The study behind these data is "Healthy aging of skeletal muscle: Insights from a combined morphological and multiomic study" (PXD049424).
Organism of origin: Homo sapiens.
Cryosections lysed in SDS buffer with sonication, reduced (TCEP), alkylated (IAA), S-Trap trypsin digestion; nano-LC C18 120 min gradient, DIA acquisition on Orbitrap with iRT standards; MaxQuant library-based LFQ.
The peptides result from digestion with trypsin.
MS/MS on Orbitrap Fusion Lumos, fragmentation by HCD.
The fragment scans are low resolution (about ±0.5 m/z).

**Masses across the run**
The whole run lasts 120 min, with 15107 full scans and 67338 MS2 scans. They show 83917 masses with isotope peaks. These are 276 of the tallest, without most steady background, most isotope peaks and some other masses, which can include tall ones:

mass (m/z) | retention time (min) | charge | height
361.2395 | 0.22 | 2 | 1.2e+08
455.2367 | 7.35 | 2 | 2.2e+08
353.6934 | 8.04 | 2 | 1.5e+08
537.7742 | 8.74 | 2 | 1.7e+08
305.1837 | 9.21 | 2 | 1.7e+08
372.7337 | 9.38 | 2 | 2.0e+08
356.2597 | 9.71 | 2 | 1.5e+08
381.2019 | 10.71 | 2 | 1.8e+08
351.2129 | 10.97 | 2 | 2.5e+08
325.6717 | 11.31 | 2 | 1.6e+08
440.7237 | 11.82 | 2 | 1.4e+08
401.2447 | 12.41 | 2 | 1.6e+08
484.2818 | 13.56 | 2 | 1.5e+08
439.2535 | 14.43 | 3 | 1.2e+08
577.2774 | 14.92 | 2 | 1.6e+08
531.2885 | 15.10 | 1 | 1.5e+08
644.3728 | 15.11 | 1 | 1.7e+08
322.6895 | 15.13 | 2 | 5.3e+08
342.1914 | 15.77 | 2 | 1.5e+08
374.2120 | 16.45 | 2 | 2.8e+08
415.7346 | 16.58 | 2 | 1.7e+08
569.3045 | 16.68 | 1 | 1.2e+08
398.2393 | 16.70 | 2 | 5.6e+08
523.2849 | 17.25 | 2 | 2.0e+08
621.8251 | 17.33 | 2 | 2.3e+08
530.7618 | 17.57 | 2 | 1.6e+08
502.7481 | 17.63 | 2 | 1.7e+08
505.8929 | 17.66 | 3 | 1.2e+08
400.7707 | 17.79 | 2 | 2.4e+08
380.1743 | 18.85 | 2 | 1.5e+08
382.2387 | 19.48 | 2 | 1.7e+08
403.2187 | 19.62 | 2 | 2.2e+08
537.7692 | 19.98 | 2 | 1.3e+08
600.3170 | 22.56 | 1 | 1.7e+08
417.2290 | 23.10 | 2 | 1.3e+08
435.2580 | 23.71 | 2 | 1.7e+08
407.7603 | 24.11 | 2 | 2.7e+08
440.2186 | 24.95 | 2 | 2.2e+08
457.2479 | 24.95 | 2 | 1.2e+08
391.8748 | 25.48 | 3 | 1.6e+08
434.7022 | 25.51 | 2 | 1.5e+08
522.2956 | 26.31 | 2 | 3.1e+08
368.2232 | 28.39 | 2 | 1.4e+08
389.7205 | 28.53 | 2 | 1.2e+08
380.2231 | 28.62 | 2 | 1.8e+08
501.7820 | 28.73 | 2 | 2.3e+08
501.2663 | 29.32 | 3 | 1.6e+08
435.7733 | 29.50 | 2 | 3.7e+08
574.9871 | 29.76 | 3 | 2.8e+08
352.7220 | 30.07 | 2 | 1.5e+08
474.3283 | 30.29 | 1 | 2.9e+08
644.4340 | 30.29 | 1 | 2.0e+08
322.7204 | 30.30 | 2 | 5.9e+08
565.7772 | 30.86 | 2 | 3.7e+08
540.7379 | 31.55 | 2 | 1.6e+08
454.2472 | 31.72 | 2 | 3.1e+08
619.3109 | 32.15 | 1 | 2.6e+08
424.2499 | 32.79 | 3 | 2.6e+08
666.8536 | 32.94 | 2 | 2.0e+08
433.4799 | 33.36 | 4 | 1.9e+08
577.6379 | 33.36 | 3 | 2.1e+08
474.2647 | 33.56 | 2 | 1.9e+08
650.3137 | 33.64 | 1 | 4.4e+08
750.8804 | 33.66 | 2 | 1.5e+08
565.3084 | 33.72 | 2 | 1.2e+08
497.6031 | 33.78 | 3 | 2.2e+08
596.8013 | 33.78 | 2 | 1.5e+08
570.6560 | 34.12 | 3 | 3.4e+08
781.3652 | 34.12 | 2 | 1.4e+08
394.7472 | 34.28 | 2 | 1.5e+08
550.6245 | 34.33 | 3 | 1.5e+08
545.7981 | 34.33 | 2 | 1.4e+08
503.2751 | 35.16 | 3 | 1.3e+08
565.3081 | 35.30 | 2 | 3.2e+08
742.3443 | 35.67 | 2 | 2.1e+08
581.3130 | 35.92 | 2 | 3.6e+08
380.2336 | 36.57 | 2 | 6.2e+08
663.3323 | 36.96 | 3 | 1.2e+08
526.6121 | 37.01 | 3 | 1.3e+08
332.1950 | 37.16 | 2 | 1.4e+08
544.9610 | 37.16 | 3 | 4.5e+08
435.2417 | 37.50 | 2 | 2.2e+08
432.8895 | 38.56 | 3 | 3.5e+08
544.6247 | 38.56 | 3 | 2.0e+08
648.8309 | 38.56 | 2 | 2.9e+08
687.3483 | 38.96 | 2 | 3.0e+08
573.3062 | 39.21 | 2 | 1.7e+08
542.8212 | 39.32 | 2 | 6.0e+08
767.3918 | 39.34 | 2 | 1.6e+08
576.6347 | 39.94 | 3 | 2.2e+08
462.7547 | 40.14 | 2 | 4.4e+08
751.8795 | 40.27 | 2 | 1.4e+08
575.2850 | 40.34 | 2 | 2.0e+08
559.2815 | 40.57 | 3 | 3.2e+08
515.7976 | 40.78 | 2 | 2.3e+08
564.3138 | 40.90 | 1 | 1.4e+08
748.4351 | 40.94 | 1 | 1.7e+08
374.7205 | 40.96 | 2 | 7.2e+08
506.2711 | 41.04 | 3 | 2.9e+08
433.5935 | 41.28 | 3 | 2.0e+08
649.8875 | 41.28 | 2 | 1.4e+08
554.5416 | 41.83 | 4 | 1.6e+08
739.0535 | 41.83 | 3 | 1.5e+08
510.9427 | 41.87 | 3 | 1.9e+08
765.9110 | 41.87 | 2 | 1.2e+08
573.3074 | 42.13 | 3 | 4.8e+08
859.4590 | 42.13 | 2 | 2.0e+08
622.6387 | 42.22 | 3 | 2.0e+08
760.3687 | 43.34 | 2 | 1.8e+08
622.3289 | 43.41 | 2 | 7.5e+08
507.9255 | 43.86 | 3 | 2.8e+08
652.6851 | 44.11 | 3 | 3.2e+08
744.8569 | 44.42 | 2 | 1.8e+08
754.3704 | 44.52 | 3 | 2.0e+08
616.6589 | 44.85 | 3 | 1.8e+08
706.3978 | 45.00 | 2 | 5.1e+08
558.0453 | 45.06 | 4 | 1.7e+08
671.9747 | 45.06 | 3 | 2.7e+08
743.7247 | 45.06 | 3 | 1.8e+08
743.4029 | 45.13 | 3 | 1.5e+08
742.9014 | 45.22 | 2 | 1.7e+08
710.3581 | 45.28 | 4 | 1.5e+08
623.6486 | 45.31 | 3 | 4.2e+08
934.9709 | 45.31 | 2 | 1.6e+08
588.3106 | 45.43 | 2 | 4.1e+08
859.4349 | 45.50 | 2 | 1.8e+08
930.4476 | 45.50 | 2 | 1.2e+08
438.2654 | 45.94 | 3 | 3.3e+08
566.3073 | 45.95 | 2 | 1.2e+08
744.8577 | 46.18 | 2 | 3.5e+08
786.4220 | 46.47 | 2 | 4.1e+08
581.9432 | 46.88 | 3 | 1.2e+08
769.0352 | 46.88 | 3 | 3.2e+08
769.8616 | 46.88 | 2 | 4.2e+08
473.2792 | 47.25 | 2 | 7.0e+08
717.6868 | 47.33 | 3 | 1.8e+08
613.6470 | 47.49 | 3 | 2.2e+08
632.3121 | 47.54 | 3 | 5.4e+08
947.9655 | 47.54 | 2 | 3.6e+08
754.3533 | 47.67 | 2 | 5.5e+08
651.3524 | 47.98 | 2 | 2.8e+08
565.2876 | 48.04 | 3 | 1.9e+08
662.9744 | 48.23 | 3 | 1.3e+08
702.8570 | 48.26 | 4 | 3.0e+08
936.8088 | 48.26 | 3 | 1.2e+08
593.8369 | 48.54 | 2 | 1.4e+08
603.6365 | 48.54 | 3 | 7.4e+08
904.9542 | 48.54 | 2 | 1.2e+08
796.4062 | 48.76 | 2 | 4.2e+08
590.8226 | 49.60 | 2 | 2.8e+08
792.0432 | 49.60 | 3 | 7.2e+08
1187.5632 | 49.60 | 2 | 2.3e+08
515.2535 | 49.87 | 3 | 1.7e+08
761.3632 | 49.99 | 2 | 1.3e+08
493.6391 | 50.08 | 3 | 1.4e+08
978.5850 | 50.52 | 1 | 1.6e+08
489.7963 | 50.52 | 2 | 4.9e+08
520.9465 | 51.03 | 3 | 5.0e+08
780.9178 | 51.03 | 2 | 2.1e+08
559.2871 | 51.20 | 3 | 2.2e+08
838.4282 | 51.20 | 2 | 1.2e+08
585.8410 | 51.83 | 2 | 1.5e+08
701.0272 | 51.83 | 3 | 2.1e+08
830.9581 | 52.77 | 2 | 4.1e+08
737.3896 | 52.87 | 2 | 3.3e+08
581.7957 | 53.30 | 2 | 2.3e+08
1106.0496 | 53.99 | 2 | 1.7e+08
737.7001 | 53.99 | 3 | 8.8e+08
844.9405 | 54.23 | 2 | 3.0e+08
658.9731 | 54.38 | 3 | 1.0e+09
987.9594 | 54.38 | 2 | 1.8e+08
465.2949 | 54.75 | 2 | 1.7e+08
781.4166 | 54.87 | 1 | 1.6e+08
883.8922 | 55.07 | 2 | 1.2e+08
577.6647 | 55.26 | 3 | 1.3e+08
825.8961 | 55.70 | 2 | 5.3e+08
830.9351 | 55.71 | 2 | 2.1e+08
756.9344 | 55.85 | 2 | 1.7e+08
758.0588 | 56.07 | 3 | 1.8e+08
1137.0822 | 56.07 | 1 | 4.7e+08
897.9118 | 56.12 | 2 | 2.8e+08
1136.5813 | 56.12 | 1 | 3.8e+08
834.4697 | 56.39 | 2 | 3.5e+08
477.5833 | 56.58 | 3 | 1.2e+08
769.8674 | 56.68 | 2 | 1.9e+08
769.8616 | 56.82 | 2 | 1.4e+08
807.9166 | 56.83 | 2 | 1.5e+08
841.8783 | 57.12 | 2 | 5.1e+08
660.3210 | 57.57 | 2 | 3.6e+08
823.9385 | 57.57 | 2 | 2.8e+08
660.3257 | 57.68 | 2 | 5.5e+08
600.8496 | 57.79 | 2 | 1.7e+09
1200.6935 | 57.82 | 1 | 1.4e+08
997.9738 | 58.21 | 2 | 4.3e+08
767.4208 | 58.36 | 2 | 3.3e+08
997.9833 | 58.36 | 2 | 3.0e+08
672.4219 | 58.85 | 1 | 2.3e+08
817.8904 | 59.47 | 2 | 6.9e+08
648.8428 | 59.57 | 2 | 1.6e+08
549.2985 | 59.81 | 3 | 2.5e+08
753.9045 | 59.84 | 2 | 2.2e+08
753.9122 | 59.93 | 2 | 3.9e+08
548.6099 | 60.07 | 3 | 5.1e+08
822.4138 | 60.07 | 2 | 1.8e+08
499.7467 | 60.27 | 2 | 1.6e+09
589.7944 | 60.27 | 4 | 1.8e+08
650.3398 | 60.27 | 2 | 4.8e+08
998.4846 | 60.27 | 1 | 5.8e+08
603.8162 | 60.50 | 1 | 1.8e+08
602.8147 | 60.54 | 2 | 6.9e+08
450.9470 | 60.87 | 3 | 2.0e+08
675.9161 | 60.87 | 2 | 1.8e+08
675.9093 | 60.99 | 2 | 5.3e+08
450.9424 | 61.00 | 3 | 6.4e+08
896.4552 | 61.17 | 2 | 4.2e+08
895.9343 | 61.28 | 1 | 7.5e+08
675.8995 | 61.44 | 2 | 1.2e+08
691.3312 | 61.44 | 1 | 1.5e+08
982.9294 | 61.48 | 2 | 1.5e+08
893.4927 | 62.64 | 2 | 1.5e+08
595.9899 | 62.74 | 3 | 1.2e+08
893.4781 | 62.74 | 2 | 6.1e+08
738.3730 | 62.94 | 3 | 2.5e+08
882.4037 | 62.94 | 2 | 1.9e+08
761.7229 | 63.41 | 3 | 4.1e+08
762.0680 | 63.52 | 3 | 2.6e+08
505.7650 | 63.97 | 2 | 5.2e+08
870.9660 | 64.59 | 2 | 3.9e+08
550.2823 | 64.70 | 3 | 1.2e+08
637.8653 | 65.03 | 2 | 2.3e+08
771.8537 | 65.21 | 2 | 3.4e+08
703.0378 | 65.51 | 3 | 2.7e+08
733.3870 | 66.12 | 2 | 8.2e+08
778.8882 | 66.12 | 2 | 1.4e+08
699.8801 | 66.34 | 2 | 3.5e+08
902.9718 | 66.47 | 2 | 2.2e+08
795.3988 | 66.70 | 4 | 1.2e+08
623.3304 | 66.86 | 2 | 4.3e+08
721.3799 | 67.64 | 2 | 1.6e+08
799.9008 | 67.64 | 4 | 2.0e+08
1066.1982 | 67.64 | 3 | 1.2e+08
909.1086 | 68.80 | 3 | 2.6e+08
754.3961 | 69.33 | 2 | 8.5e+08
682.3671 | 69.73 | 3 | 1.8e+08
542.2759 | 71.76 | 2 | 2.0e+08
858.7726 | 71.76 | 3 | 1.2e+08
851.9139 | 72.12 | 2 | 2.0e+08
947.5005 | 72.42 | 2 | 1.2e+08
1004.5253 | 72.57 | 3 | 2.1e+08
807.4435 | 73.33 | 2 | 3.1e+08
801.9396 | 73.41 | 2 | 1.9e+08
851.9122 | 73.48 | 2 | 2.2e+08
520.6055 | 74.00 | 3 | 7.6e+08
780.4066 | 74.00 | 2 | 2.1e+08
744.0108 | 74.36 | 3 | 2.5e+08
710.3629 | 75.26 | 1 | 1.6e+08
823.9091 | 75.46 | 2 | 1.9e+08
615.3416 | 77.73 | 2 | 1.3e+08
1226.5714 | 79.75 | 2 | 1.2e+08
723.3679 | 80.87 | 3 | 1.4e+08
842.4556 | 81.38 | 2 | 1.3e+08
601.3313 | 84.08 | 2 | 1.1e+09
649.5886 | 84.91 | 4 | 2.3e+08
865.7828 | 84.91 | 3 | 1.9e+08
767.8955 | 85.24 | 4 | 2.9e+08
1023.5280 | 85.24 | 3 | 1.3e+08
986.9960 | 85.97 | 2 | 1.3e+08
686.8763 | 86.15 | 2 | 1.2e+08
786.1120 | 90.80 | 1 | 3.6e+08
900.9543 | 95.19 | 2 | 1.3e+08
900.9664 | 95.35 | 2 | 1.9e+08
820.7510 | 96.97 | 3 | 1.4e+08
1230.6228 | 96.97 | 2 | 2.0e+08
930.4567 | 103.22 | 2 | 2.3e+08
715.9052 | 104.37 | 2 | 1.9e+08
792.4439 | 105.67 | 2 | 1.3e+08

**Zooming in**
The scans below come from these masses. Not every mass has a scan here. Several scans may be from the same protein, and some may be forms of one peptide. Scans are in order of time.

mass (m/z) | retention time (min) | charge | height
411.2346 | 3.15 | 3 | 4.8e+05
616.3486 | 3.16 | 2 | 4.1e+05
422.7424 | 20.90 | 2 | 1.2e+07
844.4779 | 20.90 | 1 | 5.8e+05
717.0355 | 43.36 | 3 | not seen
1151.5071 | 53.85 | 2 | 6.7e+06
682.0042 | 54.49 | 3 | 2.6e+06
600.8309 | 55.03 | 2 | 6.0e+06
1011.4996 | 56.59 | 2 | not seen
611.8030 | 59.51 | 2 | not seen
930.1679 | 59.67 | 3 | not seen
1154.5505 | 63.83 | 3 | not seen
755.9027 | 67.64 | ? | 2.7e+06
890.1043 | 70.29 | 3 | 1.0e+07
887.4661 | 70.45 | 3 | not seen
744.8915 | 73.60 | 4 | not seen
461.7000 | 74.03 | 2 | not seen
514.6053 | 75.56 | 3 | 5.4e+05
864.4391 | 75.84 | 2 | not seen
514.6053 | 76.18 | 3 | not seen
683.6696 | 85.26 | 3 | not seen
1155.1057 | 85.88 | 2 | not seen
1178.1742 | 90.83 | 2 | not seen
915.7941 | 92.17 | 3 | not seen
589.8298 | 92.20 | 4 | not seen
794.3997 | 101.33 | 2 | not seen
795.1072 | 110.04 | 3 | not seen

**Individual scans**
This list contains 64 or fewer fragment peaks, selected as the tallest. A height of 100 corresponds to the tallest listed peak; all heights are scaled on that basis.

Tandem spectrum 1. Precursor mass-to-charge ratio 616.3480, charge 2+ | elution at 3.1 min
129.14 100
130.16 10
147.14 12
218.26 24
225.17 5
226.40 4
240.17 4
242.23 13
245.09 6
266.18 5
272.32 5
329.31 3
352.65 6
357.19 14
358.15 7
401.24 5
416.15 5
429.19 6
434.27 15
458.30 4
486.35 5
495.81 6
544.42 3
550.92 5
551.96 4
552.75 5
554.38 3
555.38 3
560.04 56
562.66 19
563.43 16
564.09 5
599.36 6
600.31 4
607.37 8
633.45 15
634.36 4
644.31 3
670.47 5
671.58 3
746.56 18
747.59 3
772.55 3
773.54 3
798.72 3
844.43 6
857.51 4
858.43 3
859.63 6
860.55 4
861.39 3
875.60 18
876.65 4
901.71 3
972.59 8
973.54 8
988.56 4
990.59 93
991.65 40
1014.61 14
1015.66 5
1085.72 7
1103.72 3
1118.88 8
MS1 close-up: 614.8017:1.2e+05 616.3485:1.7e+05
Explained peaks: 147.14 y1; 218.26 y2; 434.27 y4; 633.45 y6; 746.56 y7; 875.60 y8; 990.59 y9; 495.81 y9++; 1118.88 y10; 560.04 y10++; 242.23 b2; 357.19 b3; 486.35 b4; 599.36 b5; 670.47 b6; 1014.61 b9; 1085.72 b10; 129.14 y1-H2O; 544.42 y5-H2O; 972.59 y9-H2O; 225.17 b2-NH3; 458.30 a4; 634.36 y6 iso1; 671.58 b6 iso1; 747.59 y7 iso1; 876.65 y8 iso1; 991.65 y9 iso1; 1015.66 b9 iso1
Proposed peptide: IKDELAKSEAK (99%)

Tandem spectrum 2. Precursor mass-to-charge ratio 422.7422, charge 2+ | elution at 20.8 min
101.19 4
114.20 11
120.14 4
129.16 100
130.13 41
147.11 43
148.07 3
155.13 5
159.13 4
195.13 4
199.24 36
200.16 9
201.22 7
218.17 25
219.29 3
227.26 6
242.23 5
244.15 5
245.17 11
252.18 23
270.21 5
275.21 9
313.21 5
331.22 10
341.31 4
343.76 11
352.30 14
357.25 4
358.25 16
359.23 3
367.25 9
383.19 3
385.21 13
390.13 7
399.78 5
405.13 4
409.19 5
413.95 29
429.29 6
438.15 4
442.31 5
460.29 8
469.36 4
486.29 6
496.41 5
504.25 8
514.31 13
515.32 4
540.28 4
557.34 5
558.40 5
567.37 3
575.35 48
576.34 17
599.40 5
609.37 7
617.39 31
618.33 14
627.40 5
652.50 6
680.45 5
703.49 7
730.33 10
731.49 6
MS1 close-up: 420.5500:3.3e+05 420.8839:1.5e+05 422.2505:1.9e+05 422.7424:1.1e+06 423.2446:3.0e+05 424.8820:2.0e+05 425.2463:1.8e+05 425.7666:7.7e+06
Against scan 1, the neutral mass is about 387.21 Da lighter. The peaks in common include that scan's y1 and y2. Moved by the same mass: scan 1's b9 to 627.40 (b5 here).
Explained peaks: 147.11 y1; 218.17 y2; 331.22 y3; 460.29 y4; 575.35 y5; 703.49 y6; 352.30 y6++; 270.21 b2; 385.21 b3; 514.31 b4; 627.40 b5; 129.16 y1-H2O; 313.21 y3-H2O; 442.31 y4-H2O; 557.34 y5-H2O; 252.18 b2-H2O; 367.25 b3-H2O; 609.37 b5-H2O; 680.45 b6-H2O; 114.20 a1; 242.23 a2; 357.25 a3; 486.29 a4; 413.95 precursor-H2O++; 515.32 b4 iso1; 576.34 y5 iso1
Proposed peptide: [Formyl]-IKDELAK (90%)

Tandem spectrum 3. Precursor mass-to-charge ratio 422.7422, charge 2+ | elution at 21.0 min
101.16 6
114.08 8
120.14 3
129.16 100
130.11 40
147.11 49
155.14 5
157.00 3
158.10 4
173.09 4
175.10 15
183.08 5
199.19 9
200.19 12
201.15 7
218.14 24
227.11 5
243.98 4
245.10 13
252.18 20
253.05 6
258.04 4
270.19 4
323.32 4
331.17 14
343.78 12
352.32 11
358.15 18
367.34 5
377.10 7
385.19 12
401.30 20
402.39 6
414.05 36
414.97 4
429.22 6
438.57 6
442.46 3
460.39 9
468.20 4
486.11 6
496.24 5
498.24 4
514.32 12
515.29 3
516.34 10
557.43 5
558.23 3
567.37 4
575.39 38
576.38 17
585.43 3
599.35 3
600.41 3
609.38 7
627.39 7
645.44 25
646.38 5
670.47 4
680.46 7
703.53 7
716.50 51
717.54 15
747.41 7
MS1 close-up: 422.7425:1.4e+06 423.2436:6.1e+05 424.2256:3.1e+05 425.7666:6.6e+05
Same precursor as scan 2 and at about the same time. Shared peaks include scan 2's b5, y1, y2, y3, y4, y5, y6 and y6++.
Explained peaks: 147.11 y1; 218.14 y2; 331.17 y3; 460.39 y4; 575.39 y5; 703.53 y6; 352.32 y6++; 270.19 b2; 385.19 b3; 514.32 b4; 627.39 b5; 129.16 y1-H2O; 200.19 y2-H2O; 252.18 b2-H2O; 367.34 b3-H2O; 496.24 b4-H2O; 609.38 b5-H2O; 680.46 b6-H2O; 114.08 a1; 414.05 precursor-H2O++; 515.29 b4 iso1; 576.38 y5 iso1
Proposed peptide: [Formyl]-IKDELAK (90%)

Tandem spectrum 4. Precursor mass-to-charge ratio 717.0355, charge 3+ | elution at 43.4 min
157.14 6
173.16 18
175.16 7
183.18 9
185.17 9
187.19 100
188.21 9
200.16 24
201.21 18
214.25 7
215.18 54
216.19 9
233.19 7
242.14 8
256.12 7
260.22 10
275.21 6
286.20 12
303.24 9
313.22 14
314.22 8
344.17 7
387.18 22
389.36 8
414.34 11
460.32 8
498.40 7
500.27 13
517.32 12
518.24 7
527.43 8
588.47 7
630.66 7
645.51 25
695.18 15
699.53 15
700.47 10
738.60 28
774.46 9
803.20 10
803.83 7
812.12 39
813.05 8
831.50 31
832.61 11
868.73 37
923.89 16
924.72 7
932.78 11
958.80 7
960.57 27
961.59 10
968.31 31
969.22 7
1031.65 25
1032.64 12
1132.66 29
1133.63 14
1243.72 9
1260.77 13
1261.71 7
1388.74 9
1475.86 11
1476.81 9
Explained peaks: 275.21 y2; 460.32 y5; 517.32 y6; 588.47 y7; 645.51 y8; 774.46 y9; 831.50 y10; 960.57 y11; 1031.65 y12; 1132.66 y13; 1260.77 y14; 1388.74 y16; 695.18 y16++; 1475.86 y17; 738.60 y17++; 812.12 y18++; 868.73 y19++; 932.78 y20++; 968.31 y21++; 215.18 b2; 286.20 b3; 414.34 b4; 527.43 b5; 1243.72 y14-NH3; 803.20 y18-H2O++; 187.19 a2; 832.61 y10 iso1; 961.59 y11 iso1; 1032.64 y12 iso1; 1133.63 y13 iso1; 1261.71 y14 iso1; 1476.81 y17 iso1
Proposed peptide: TLAQLFSGAQTAEGEGAGGGAKK (99%)

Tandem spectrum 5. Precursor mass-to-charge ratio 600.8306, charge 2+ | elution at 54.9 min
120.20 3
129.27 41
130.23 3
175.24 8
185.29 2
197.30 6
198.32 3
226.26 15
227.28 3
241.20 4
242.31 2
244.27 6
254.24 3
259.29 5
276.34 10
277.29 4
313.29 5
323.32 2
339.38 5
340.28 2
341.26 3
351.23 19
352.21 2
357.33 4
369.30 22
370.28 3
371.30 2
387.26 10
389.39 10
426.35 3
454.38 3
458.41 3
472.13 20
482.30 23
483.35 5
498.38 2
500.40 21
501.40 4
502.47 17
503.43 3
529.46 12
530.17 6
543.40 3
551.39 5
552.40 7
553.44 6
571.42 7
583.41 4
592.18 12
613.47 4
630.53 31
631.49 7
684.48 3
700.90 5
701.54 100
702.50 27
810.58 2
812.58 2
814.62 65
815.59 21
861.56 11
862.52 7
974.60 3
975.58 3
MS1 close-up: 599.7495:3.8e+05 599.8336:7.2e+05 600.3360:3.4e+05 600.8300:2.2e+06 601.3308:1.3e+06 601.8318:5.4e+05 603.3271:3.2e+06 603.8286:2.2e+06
Explained peaks: 175.24 y1; 276.34 y2; 389.39 y3; 502.47 y4; 630.53 y5; 701.54 y6; 351.23 y6++; 814.62 y7; 472.13 y8++; 529.46 y9++; 387.26 b3; 500.40 b4; 571.42 b5; 812.58 b7; 613.47 y5-NH3; 684.48 y6-NH3; 241.20 b2-H2O; 369.30 b3-H2O; 482.30 b4-H2O; 543.40 a5; 592.18 precursor-H2O++; 501.40 b4 iso1; 503.43 y4 iso1; 631.49 y5 iso1; 702.50 y6 iso1; 815.59 y7 iso1
Proposed peptide: [Formyl]-DDKLAQLITR (80%)

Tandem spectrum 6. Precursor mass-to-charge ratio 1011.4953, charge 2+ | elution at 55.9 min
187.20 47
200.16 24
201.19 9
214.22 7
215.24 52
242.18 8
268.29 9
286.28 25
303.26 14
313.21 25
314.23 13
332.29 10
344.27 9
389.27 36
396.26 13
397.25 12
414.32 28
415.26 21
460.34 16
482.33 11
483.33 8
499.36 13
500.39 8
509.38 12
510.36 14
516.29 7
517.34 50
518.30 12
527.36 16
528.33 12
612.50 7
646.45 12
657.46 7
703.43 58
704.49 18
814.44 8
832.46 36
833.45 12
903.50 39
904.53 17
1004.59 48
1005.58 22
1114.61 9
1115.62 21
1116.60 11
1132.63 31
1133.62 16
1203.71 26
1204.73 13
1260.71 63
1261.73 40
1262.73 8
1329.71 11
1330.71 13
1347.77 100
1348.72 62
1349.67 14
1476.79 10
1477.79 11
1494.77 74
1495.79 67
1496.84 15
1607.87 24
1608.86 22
Explained peaks: 332.29 y4; 389.27 y5; 460.34 y6; 517.34 y7; 646.45 y8; 703.43 y9; 832.46 y10; 903.50 y11; 1004.59 y12; 1132.63 y13; 1203.71 y14; 1260.71 y15; 1347.77 y16; 1494.77 y17; 1607.87 y18; 215.24 b2; 286.28 b3; 414.32 b4; 527.36 b5; 200.16 y2-H2O; 814.44 y10-H2O; 1114.61 y13-H2O; 1115.62 y13-NH3; 1329.71 y16-H2O; 1330.71 y16-NH3; 1477.79 y17-NH3; 268.29 b3-H2O; 396.26 b4-H2O; 509.38 b5-H2O; 510.36 b5-NH3; 657.46 b6-NH3; 187.20 a2; 499.36 y7-H2O or a5; 1476.79 y17-H2O or a15; 518.30 y7 iso1; 704.49 y9 iso1; 833.45 y10 iso1; 904.53 y11 iso1; 1005.58 y12 iso1; 1116.60 y13-NH3 iso1; 1133.62 y13 iso1; 1204.73 y14 iso1; 1261.73 y15 iso1; 1348.72 y16 iso1; 1495.79 y17 iso1; 1608.86 y18 iso1
Proposed peptide: TLAQLFSGAQTAEGEGAGGGAK at M+1 (50%); TLAQ[Deamidated]LFSGAQTAEGEGAGGGAK (30%); TLAQLFSGAQ[Deamidated]TAEGEGAGGGAK (5%)

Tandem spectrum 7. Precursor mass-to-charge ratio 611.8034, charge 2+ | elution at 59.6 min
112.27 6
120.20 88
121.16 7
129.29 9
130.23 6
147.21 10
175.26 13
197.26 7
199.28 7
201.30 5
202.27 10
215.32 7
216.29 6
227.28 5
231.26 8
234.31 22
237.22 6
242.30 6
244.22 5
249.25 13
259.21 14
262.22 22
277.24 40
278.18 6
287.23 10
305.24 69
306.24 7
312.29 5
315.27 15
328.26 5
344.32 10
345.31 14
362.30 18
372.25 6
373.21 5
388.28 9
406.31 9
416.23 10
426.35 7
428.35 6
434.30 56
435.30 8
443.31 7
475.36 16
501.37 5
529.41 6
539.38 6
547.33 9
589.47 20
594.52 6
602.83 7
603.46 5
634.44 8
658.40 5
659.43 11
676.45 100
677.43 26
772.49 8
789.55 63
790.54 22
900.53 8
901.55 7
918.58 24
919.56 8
Explained peaks: 147.21 y1; 234.31 y2; 362.30 y3; 475.36 y4; 589.47 y5; 676.45 y6; 789.55 y7; 918.58 y8; 305.24 b2; 434.30 b3; 547.33 b4; 634.44 b5; 129.29 y1-H2O; 344.32 y3-H2O; 345.31 y3-NH3; 658.40 y6-H2O; 659.43 y6-NH3; 772.49 y7-NH3; 900.53 y8-H2O; 287.23 b2-H2O; 416.23 b3-H2O; 529.41 b4-H2O; 277.24 a2; 406.31 a3; 120.20 immonium F; 435.30 b3 iso1; 677.43 y6 iso1; 790.54 y7 iso1; 919.56 y8 iso1
Proposed peptide: [Formyl]-EFEISNLQSK (85%)

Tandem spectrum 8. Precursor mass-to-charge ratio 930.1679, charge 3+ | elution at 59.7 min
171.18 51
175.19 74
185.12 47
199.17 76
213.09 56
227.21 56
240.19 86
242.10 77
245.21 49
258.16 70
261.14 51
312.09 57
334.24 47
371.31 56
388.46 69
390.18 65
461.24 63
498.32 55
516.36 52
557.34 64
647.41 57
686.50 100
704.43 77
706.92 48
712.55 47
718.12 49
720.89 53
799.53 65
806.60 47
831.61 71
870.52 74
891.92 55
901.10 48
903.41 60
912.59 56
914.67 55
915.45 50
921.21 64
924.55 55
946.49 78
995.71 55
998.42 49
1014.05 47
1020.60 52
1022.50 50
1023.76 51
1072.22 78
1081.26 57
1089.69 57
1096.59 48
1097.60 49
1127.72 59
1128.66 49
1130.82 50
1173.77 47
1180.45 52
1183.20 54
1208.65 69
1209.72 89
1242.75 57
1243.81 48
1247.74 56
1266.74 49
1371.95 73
Explained peaks: 388.46 y3; 516.36 y4; 686.50 y6; 799.53 y7; 870.52 y8; 1127.72 y10; 1242.75 y11; 914.67 y16++; 258.16 b2; 647.41 b5; 1089.69 b9; 831.61 b14++; 995.71 b17++; 498.32 y4-H2O; 924.55 precursor-H2O+++; 1128.66 y10 iso1; 1243.81 y11 iso1
Proposed peptide: KEFEISNLQSKIEDEQALGIQLQK (99%)

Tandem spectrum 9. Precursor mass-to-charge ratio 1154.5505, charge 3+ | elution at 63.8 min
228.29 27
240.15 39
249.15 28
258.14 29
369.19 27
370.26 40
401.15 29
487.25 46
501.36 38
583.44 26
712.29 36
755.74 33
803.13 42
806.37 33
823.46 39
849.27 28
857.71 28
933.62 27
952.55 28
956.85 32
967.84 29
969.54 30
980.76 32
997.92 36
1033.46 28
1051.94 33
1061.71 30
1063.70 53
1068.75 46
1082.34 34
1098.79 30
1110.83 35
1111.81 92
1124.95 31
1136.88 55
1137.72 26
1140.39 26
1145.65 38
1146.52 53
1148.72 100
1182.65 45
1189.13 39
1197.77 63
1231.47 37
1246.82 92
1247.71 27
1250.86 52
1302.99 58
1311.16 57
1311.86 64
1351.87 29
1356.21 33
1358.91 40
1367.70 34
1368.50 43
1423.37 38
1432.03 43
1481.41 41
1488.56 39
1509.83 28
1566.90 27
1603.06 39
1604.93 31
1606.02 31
Explained peaks: 501.36 y4; 1509.83 y10; 933.62 y14++; 997.92 y15++; 1033.46 y16++; 1197.77 y19++; 1246.82 y20++; 1311.16 y21++; 1367.70 y22++; 1432.03 y23++; 1488.56 y24++; 1603.06 y26++; 1111.81 y27+++; 258.14 b2; 487.25 b4; 969.54 b8; 1481.41 b24++; 240.15 b2-H2O; 583.44 b5-NH3; 823.46 b7-H2O; 952.55 b8-NH3; 967.84 b18-H2O++; 1148.72 precursor-H2O+++
Proposed peptide: EKNDLQLQVQAEAEGLADAEERC[Glutathione]DQLIK (35%)

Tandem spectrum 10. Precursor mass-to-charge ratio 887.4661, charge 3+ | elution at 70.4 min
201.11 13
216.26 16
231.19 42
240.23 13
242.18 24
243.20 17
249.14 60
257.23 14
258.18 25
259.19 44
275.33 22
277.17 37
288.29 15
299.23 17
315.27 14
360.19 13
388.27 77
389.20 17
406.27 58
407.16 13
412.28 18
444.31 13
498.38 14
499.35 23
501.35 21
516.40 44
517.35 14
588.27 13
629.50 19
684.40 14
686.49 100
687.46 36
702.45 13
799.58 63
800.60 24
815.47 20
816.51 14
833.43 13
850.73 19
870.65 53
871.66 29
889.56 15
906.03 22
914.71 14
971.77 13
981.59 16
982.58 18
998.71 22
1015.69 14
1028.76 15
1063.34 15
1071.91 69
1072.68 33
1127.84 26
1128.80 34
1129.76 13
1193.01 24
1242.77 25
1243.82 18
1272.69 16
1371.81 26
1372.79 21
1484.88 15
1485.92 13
Relative to scan 8, the neutral mass is about 128.11 Da lighter. Shared peaks include scan 8's y3, y4, y6, y7, y8, y10, y11 and y16++.
Explained peaks: 275.33 y2; 388.27 y3; 516.40 y4; 629.50 y5; 315.27 y5++; 686.49 y6; 799.58 y7; 870.65 y8; 998.71 y9; 1127.84 y10; 1242.77 y11; 1371.81 y12; 1484.88 y13; 850.73 y15++; 914.71 y16++; 1071.91 y19++; 1193.01 y21++; 277.17 b2; 406.27 b3; 833.43 b7; 257.23 y2-H2O; 498.38 y4-H2O; 499.35 y4-NH3; 259.19 b2-H2O; 501.35 b4-H2O; 588.27 b5-H2O; 702.45 b6-H2O; 815.47 b7-H2O; 1272.69 b11-NH3; 249.14 a2; 389.20 y3 iso1; 407.16 b3 iso1; 517.35 y4 iso1; 687.46 y6 iso1; 800.60 y7 iso1; 871.66 y8 iso1; 1243.82 y11 iso1; 1372.79 y12 iso1; 1485.92 y13 iso1
Proposed peptide: EFEISNLQSKIEDEQALGIQLQK (99%)

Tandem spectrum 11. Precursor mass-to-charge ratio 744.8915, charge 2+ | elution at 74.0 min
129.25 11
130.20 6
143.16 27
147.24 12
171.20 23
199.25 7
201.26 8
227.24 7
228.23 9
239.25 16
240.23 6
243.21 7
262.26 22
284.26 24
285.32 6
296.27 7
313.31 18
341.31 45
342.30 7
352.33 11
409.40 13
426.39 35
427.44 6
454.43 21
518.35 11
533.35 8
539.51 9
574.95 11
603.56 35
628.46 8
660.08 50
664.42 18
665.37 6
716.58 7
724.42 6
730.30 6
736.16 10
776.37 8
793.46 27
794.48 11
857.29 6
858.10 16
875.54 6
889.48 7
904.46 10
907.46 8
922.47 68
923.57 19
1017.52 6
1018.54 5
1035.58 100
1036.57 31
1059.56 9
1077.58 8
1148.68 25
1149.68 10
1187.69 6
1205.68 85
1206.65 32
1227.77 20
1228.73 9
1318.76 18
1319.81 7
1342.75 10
Explained peaks: 147.24 y1; 262.26 y2; 533.35 y4; 664.42 y5; 793.46 y6; 922.47 y7; 1035.58 y8; 518.35 y8++; 1148.68 y9; 574.95 y9++; 1205.68 y10; 603.56 y10++; 1318.76 y11; 660.08 y11++; 716.58 y12++; 171.20 b2; 284.26 b3; 341.31 b4; 454.43 b5; 1227.77 b11; 1342.75 b12; 129.25 y1-H2O; 776.37 y6-NH3; 904.46 y7-H2O; 1017.52 y8-H2O; 1187.69 y10-H2O; 143.16 a2; 313.31 a4; 426.39 a5; 539.51 a6; 736.16 precursor-H2O++; 665.37 y5 iso1; 794.48 y6 iso1; 923.57 y7 iso1; 1036.57 y8 iso1; 1149.68 y9 iso1; 1206.65 y10 iso1; 1228.73 b11 iso1; 1319.81 y11 iso1
Proposed peptide: GLLGLLEEMRDDK (99%)

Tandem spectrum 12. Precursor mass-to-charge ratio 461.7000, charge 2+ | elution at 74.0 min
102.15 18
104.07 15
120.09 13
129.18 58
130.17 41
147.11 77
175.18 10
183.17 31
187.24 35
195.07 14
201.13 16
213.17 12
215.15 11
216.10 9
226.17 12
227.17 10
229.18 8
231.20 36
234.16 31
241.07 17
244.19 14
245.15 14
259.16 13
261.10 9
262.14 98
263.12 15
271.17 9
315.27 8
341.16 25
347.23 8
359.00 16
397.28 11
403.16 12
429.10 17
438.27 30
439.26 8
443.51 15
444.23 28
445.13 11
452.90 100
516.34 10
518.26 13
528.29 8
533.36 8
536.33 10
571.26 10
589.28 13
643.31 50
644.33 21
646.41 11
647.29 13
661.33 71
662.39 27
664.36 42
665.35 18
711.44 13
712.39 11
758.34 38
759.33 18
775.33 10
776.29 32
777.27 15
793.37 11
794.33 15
Against scan 11, the neutral mass is about 566.38 Da lighter. The peaks in common include that scan's y1, y2, y4, y5 and y6. Shifted by that mass: that scan's b11 to 661.33 (b5 here), b12 to 776.29 (b6 here).
Explained peaks: 147.11 y1; 262.14 y2; 533.36 y4; 664.36 y5; 793.37 y6; 397.28 y6++; 259.16 b2; 661.33 b5; 776.29 b6; 129.18 y1-H2O; 647.29 y5-NH3; 775.33 y6-H2O; 241.07 b2-H2O; 528.29 b4-H2O; 102.15 a1; 231.20 a2; 452.90 precursor-H2O++; 104.07 immonium M; 662.39 b5 iso1; 665.35 y5 iso1; 777.27 b6 iso1
Proposed peptide: EEMRDDK (99%)

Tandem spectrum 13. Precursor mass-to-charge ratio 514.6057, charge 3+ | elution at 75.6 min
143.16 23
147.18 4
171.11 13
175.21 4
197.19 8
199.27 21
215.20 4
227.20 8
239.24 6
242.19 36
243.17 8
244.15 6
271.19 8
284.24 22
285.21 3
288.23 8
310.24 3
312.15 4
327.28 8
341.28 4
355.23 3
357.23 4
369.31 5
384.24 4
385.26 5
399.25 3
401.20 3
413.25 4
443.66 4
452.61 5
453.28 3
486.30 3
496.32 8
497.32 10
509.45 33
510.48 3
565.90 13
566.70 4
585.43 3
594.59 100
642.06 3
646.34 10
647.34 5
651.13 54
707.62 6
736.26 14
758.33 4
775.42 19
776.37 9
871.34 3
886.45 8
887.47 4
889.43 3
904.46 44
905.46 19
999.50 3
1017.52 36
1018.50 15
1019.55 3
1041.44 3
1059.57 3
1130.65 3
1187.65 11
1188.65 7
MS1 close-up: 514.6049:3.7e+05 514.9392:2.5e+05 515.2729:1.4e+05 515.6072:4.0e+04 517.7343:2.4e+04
Explained peaks: 147.18 y1; 646.34 y5; 775.42 y6; 904.46 y7; 1017.52 y8; 509.45 y8++; 1130.65 y9; 565.90 y9++; 1187.65 y10; 594.59 y10++; 651.13 y11++; 707.62 y12++; 736.26 y13++; 242.19 b3; 355.23 b4; 227.20 y2-NH3; 341.28 y3-H2O; 497.32 y4-H2O; 758.33 y6-NH3; 886.45 y7-H2O; 999.50 y8-H2O; 327.28 a4; 647.34 y5 iso1; 776.37 y6 iso1; 887.47 y7-H2O iso1; 905.46 y7 iso1; 1018.50 y8 iso1; 1188.65 y10 iso1
Proposed peptide: AGLLGLLEEMRDD[Dehydrated]K (65%); AGLLGLLEEMRD[Dehydrated]DK (20%)
Too few site-determining ions to place the modification firmly.

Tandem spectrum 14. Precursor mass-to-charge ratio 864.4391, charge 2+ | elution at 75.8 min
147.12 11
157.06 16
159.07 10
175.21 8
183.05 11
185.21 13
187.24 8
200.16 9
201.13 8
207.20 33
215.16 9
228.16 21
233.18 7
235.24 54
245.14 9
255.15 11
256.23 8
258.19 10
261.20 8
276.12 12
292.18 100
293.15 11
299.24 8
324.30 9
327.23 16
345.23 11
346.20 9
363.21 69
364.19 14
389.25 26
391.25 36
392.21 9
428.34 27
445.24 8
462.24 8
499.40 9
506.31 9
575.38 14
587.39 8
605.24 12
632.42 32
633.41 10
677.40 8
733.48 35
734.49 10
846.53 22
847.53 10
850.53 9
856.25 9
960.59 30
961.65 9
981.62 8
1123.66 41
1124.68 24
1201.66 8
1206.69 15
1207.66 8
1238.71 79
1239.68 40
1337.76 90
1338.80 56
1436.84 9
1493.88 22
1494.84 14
Explained peaks: 147.12 y1; 276.12 y2; 389.25 y3; 575.38 y4; 632.42 y5; 733.48 y6; 846.53 y7; 960.59 y8; 1123.66 y9; 1238.71 y10; 1337.76 y11; 1436.84 y12; 1493.88 y13; 235.24 b2; 292.18 b3; 391.25 b4; 605.24 b6; 258.19 y2-H2O; 587.39 b6-H2O; 207.20 a2; 363.21 a4; 462.24 a5; 159.07 immonium W; 392.21 b4 iso1; 633.41 y5 iso1; 734.49 y6 iso1; 847.53 y7 iso1; 961.65 y8 iso1; 1124.68 y9 iso1; 1239.68 y10 iso1; 1338.80 y11 iso1; 1494.84 y13 iso1
Proposed peptide: YAGVVDYNITGWLEK (99%)

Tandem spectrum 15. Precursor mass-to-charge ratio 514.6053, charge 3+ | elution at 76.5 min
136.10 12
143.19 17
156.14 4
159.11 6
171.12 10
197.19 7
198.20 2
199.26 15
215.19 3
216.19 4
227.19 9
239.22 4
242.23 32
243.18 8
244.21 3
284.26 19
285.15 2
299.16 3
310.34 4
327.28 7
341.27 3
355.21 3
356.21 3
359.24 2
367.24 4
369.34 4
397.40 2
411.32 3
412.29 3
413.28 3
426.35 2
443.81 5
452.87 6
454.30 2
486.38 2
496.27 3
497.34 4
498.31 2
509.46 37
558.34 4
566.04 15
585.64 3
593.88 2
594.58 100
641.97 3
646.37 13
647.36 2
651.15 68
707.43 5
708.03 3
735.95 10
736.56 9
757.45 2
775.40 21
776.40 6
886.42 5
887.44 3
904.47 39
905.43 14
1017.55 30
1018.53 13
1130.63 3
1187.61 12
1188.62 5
Explained peaks: 359.24 y3; 646.37 y5; 775.40 y6; 904.47 y7; 452.87 y7++; 1017.55 y8; 509.46 y8++; 1130.63 y9; 566.04 y9++; 1187.61 y10; 594.58 y10++; 651.15 y11++; 707.43 y12++; 735.95 y13++; 242.23 b3; 355.21 b4; 227.19 y2-NH3; 341.27 y3-H2O; 757.45 y6-H2O; 886.42 y7-H2O; 327.28 a4; 647.36 y5 iso1; 776.40 y6 iso1; 905.43 y7 iso1; 1018.53 y8 iso1; 1188.62 y10 iso1
Proposed peptide: AGLLGLLEEMRDD[Dehydrated]K (60%); AGLLGLLEEMRD[Dehydrated]DK (30%)
Too few site-determining ions to place the modification firmly.

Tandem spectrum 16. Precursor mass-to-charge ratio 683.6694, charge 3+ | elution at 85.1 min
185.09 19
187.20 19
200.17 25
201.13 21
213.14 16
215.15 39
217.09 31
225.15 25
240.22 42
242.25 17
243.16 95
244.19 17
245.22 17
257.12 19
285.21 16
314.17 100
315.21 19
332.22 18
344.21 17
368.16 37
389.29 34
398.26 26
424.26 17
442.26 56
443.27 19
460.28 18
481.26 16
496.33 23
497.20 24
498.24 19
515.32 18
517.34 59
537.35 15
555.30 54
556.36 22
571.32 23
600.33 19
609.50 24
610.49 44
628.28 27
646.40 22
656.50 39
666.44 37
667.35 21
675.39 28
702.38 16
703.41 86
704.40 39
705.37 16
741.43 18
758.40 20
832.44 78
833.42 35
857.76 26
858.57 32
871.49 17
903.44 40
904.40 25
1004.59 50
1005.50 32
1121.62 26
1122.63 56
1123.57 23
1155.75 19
Explained peaks: 332.22 y4; 389.29 y5; 460.28 y6; 517.34 y7; 646.40 y8; 703.41 y9; 832.44 y10; 903.44 y11; 1004.59 y12; 243.16 b2; 314.17 b3; 442.26 b4; 555.30 b5; 702.38 b6; 609.50 b12++; 200.17 y2-H2O; 225.15 b2-H2O; 424.26 b4-H2O; 537.35 b5-H2O; 600.33 b12-H2O++; 215.15 a2; 556.36 b5 iso1; 704.40 y9 iso1; 833.42 y10 iso1; 904.40 y11 iso1; 1005.50 y12 iso1
Proposed peptide: [Formyl]-TLAQLFSGAQTAEGEGAGGGAK (90%)

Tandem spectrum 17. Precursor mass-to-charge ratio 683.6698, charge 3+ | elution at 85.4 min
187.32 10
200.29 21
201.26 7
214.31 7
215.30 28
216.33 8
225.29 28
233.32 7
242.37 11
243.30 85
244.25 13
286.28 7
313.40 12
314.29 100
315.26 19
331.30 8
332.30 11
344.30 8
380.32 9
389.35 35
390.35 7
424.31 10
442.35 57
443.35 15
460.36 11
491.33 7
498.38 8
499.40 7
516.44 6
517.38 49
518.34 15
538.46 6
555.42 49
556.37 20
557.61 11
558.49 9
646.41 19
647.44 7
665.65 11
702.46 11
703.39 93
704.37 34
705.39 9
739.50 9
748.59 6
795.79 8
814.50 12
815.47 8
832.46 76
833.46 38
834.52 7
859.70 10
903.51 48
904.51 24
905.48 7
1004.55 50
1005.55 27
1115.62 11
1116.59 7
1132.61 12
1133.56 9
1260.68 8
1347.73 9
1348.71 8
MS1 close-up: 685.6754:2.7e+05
Same precursor as scan 16 and at about the same time. The peaks in common include that scan's y5, y6, y7, y8, y9, y10, y11 and y12.
Explained peaks: 332.30 y4; 389.35 y5; 460.36 y6; 517.38 y7; 646.41 y8; 703.39 y9; 832.46 y10; 903.51 y11; 1004.55 y12; 1132.61 y13; 1260.68 y15; 1347.73 y16; 243.30 b2; 314.29 b3; 442.35 b4; 555.42 b5; 200.29 y2-H2O; 814.50 y10-H2O; 1115.62 y13-NH3; 225.29 b2-H2O; 424.31 b4-H2O; 538.46 b5-NH3; 215.30 a2; 286.28 a3; 702.46 b6 or b14++; 859.70 b18++ or y19-H2O++; 390.35 y5 iso1; 518.34 y7 iso1; 556.37 b5 iso1; 647.44 y8 iso1; 704.37 y9 iso1; 833.46 y10 iso1; 904.51 y11 iso1; 1005.55 y12 iso1; 1116.59 y13-NH3 iso1; 1133.56 y13 iso1; 1348.71 y16 iso1
Proposed peptide: [Formyl]-TLAQLFSGAQTAEGEGAGGGAK (85%)

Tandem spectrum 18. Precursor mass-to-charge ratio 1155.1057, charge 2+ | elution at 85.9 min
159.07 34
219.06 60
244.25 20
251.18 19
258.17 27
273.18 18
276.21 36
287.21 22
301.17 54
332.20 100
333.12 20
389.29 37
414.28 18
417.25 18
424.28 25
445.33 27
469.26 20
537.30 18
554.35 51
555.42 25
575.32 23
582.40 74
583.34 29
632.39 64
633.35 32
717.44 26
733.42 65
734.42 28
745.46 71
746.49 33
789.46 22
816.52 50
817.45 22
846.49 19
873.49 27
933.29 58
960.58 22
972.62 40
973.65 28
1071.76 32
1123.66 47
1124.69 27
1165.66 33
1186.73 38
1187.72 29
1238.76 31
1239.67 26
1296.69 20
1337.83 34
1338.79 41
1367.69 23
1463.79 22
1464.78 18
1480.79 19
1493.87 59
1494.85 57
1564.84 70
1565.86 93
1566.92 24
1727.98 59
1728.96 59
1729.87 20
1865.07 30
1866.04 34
Against scan 14, the neutral mass is about 581.33 Da heavier. The peaks in common include that scan's y5, y6, y7, y8, y9, y10, y11 and y13. Moved by the same mass: scan 14's b2 to 816.52 (b7 here), b3 to 873.49 (b8 here), b4 to 972.62 (b9 here), b6 to 1186.73 (b11 here).
Explained peaks: 276.21 y2; 389.29 y3; 575.32 y4; 632.39 y5; 733.42 y6; 846.49 y7; 960.58 y8; 1123.66 y9; 1238.76 y10; 1337.83 y11; 1493.87 y13; 1564.84 y14; 1727.98 y15; 1865.07 y16; 933.29 y16++; 219.06 b2; 332.20 b3; 445.33 b4; 582.40 b5; 745.46 b6; 816.52 b7; 873.49 b8; 972.62 b9; 1071.76 b10; 1186.73 b11; 1463.79 b13; 258.17 y2-H2O; 417.25 a4; 554.35 a5; 717.44 a6; 159.07 immonium W; 583.34 b5 iso1; 633.35 y5 iso1; 734.42 y6 iso1; 746.49 b6 iso1; 817.45 b7 iso1; 973.65 b9 iso1; 1124.69 y9 iso1; 1187.72 b11 iso1; 1239.67 y10 iso1; 1464.78 b13 iso1; 1494.85 y13 iso1; 1728.96 y15 iso1; 1866.04 y16 iso1
Proposed peptide: FALIHYAGVVDYNITGWLEK (99%)

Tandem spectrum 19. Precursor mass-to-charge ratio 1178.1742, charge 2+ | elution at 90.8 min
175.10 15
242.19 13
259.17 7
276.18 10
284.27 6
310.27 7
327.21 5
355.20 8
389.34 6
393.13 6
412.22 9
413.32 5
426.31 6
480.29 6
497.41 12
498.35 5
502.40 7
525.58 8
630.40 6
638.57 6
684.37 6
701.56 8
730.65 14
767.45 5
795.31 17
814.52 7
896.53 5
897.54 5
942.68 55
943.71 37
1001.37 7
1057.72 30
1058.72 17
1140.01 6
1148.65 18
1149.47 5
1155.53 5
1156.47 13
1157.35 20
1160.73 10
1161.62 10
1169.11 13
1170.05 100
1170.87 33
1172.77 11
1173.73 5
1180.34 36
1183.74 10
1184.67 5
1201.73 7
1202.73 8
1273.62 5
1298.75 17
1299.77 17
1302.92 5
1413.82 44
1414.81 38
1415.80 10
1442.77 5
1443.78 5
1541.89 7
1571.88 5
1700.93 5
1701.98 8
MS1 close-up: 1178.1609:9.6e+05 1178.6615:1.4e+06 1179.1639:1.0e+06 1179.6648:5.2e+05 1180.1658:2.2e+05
Explained peaks: 175.10 y1; 276.18 y2; 389.34 y3; 502.40 y4; 630.40 y5; 701.56 y6; 814.52 y7; 942.68 y8; 1057.72 y9; 1172.77 y10; 730.65 y12++; 795.31 y13++; 1001.37 y17++; 242.19 b3; 355.20 b4; 412.22 b5; 525.58 b6; 638.57 b7; 767.45 b8; 896.53 b9; 1183.74 b11; 1298.75 b12; 1413.82 b13; 1541.89 b14; 259.17 y2-NH3; 684.37 y6-NH3; 1442.77 y12-NH3; 1571.88 y13-NH3; 1700.93 y14-NH3; 327.21 a4; 497.41 a6; 1169.11 precursor-H2O++; 1170.05 precursor-NH3++; 943.71 y8 iso1; 1058.72 y9 iso1; 1173.73 y10 iso1; 1184.67 b11 iso1; 1299.77 b12 iso1; 1414.81 b13 iso1; 1443.78 y12-NH3 iso1
Proposed peptide: AGLLGLLEEMRDDKLAQLITR (90%)

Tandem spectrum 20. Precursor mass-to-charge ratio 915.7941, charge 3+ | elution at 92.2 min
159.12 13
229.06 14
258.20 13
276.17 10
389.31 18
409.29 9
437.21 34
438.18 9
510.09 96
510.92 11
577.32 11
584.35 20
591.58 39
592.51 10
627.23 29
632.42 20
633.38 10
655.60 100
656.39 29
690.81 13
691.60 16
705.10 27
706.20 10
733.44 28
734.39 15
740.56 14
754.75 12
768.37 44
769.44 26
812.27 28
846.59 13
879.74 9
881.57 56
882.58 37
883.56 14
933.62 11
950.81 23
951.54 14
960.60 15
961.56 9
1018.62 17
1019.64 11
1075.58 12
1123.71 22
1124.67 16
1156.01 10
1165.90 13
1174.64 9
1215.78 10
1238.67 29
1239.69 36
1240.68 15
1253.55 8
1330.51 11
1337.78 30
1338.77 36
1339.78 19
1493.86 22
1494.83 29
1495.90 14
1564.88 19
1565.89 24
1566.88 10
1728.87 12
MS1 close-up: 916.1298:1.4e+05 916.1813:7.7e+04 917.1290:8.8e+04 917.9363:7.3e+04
Compared with scan 18, this peptide measures about 436.16 Da heavier. The peaks in common include scan 18's y6, y7, y8, y9, y10, y11, y13 and y14. Moved by the same mass: scan 18's b3 to 768.37 (b7 here), b4 to 881.57 (b8 here), b5 to 1018.62 (b9 here).
Explained peaks: 276.17 y2; 389.31 y3; 632.42 y5; 733.44 y6; 846.59 y7; 960.60 y8; 1123.71 y9; 1238.67 y10; 1337.78 y11; 1493.86 y13; 1564.88 y14; 229.06 b2; 437.21 b4; 584.35 b5; 768.37 b7; 881.57 b8; 1018.62 b9; 510.09 b9++; 591.58 b10++; 655.60 b12++; 705.10 b13++; 754.75 b14++; 812.27 b15++; 950.81 b17++; 258.20 y2-H2O; 409.29 a4; 159.12 immonium W; 438.18 b4 iso1; 633.38 y5 iso1; 734.39 y6 iso1; 769.44 b7 iso1; 882.58 b8 iso1; 961.56 y8 iso1; 1019.64 b9 iso1; 1124.67 y9 iso1; 1565.89 y14 iso1
Proposed peptide: [Formyl]-AEAHFALIHYAGVVDYNITGWLEK (80%)

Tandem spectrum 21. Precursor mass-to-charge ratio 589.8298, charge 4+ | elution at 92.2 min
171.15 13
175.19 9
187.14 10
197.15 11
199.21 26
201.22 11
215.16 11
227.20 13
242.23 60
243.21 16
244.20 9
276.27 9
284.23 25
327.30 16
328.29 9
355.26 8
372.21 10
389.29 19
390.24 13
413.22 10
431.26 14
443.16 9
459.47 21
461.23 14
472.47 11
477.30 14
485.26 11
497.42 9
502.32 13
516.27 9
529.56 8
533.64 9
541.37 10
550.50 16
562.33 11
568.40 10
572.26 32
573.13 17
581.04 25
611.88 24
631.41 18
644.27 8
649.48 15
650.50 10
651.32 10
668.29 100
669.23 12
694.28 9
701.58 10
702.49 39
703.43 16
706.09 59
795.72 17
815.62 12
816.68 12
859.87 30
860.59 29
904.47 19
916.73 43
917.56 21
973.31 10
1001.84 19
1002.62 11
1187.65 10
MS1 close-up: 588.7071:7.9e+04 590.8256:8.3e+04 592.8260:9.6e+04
Relative to scan 19, this peptide measures about 0.96 Da heavier. The peaks in common include that scan's b3, b4, y1, y2, y3, y4, y13++ and y17++.
Explained peaks: 175.19 y1; 276.27 y2; 389.29 y3; 502.32 y4; 631.41 y5; 702.49 y6; 815.62 y7; 472.47 y8++; 795.72 y13++; 859.87 y14++; 916.73 y15++; 973.31 y16++; 1001.84 y17++; 668.29 y17+++; 706.09 y18+++; 242.23 b3; 355.26 b4; 703.43 y6 iso1
Proposed peptide: AGLLGLLEEMRDDKLAQ[Deamidated]LITR (98%)

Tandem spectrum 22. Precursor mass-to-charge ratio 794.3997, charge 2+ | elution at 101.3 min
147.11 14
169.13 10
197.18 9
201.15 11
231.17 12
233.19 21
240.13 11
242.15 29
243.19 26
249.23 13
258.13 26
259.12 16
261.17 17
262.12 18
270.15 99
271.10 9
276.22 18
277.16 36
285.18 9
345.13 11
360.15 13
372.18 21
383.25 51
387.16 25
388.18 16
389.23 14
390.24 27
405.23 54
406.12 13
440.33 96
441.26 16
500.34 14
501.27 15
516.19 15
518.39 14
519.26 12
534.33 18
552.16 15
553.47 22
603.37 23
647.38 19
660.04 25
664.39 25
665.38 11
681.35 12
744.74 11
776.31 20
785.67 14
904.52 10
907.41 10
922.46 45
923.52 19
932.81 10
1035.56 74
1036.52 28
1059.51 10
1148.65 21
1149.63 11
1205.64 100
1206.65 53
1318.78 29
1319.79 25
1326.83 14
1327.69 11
Relative to scan 11, the neutral mass is about 99.02 Da heavier. Recurring here: that scan's y7, y8, y8++, y9, y10, y10++, y11 and y11++. Moved by the same mass: scan 11's b2 to 270.15 (b3 here), b3 to 383.25 (b4 here), b4 to 440.33 (b5 here), b5 to 553.47 (b6 here), b11 to 1326.83 (b12 here).
Explained peaks: 147.11 y1; 262.12 y2; 664.39 y5; 922.46 y7; 1035.56 y8; 518.39 y8++; 1148.65 y9; 1205.64 y10; 603.37 y10++; 1318.78 y11; 660.04 y11++; 270.15 b3; 383.25 b4; 440.33 b5; 553.47 b6; 1326.83 b12; 647.38 y5-NH3; 242.15 a3; 785.67 precursor-H2O++; 441.26 b5 iso1; 665.38 y5 iso1; 923.52 y7 iso1; 1036.52 y8 iso1; 1149.63 y9 iso1; 1206.65 y10 iso1; 1319.79 y11 iso1; 1327.69 b12 iso1
Proposed peptide: [Formyl]-AGLLGLLEEMRDDK (90%)

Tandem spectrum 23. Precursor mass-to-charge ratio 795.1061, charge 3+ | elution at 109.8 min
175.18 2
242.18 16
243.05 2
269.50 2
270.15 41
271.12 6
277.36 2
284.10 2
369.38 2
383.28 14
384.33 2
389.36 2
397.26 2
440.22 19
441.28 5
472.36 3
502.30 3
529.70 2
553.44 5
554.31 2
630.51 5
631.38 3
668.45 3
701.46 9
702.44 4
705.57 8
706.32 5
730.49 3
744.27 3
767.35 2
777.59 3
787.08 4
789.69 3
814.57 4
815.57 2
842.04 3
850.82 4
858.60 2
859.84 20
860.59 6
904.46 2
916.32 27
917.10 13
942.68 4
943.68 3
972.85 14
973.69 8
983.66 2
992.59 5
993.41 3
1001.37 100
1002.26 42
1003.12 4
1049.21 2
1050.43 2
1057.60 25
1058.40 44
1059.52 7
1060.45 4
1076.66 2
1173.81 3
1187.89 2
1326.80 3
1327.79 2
Compared with scan 19, the neutral mass is about 27.96 Da heavier. Recurring here: scan 19's y3, y4, y5, y6, y7, y8, y12++ and y17++. Moved by the same mass: that scan's b3 to 270.15, b4 to 383.28, b5 to 440.22, b6 to 553.44, b12 to 1326.80.
Explained peaks: 175.18 y1; 389.36 y3; 502.30 y4; 630.51 y5; 701.46 y6; 814.57 y7; 942.68 y8; 730.49 y12++; 859.84 y14++; 916.32 y15++; 972.85 y16++; 1001.37 y17++; 705.57 y18+++; 270.15 b3; 383.28 b4; 440.22 b5; 553.44 b6; 1326.80 b12; 842.04 b15++; 242.18 a3; 1057.60 y9 or y18++; 384.33 b4 iso1; 441.28 b5 iso1; 554.31 b6 iso1; 702.44 y6 iso1; 815.57 y7 iso1; 943.68 y8 iso1; 1327.79 b12 iso1
Proposed peptide: [Formyl]-AGLLGLLEEMRDDKLAQLITR (85%)

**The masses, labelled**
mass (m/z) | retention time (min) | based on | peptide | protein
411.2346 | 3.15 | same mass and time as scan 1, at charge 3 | IKDELAKSEAK | MYH2
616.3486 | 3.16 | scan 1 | IKDELAKSEAK | MYH2
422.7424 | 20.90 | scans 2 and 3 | [Formyl]-IKDELAK | MYH2
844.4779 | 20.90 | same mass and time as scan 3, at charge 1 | [Formyl]-IKDELAK | MYH2
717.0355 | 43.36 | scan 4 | TLAQLFSGAQTAEGEGAGGGAKK | MYH2
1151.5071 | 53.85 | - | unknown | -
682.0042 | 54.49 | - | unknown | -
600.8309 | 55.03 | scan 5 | [Formyl]-DDKLAQLITR (uncertain) | MYH2, if the peptide is right
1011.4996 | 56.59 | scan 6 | TLAQLFSGAQTAEGEGAGGGAK at M+1 (modification uncertain) | MYH2
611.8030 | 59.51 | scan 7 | [Formyl]-EFEISNLQSK | MYH2
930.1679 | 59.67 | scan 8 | KEFEISNLQSKIEDEQALGIQLQK | MYH2
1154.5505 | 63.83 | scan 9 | EKNDLQLQVQAEAEGLADAEERC[Glutathione]DQLIK (only a guess) | MYH2, if the peptide is right
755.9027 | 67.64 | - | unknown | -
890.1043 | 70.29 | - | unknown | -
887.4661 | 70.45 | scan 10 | EFEISNLQSKIEDEQALGIQLQK | MYH2
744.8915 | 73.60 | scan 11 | GLLGLLEEMRDDK | MYH2
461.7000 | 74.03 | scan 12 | EEMRDDK | MYH2
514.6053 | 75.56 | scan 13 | AGLLGLLEEMRDD[Dehydrated]K (site uncertain) | MYH2
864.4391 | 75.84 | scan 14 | YAGVVDYNITGWLEK | MYH2
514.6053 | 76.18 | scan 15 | AGLLGLLEEMRDD[Dehydrated]K (site uncertain) | MYH2
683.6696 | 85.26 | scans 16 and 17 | [Formyl]-TLAQLFSGAQTAEGEGAGGGAK | MYH2
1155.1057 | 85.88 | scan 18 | FALIHYAGVVDYNITGWLEK | MYH2
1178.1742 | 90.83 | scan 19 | AGLLGLLEEMRDDKLAQLITR | MYH2
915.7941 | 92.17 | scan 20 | [Formyl]-AEAHFALIHYAGVVDYNITGWLEK (uncertain) | MYH2, if the peptide is right
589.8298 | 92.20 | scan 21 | AGLLGLLEEMRDDKLAQ[Deamidated]LITR | MYH2
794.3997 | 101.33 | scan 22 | [Formyl]-AGLLGLLEEMRDDK | MYH2
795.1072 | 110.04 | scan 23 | [Formyl]-AGLLGLLEEMRDDKLAQLITR | MYH2

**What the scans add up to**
- Scans 1, 2, 3, 4, 6, 7, 8, 10, 11, 12, 13, 14, 15, 16, 17, 18, 19, 21, 22 and 23: 13 peptides of Myosin-2 (MYH2, Q9UKX2). These scans cover residues 580-599, 619-641, 773-793, 865-875 and 1089-1112 of its 1941 residues. Scans 5, 9 and 20 may belong here too.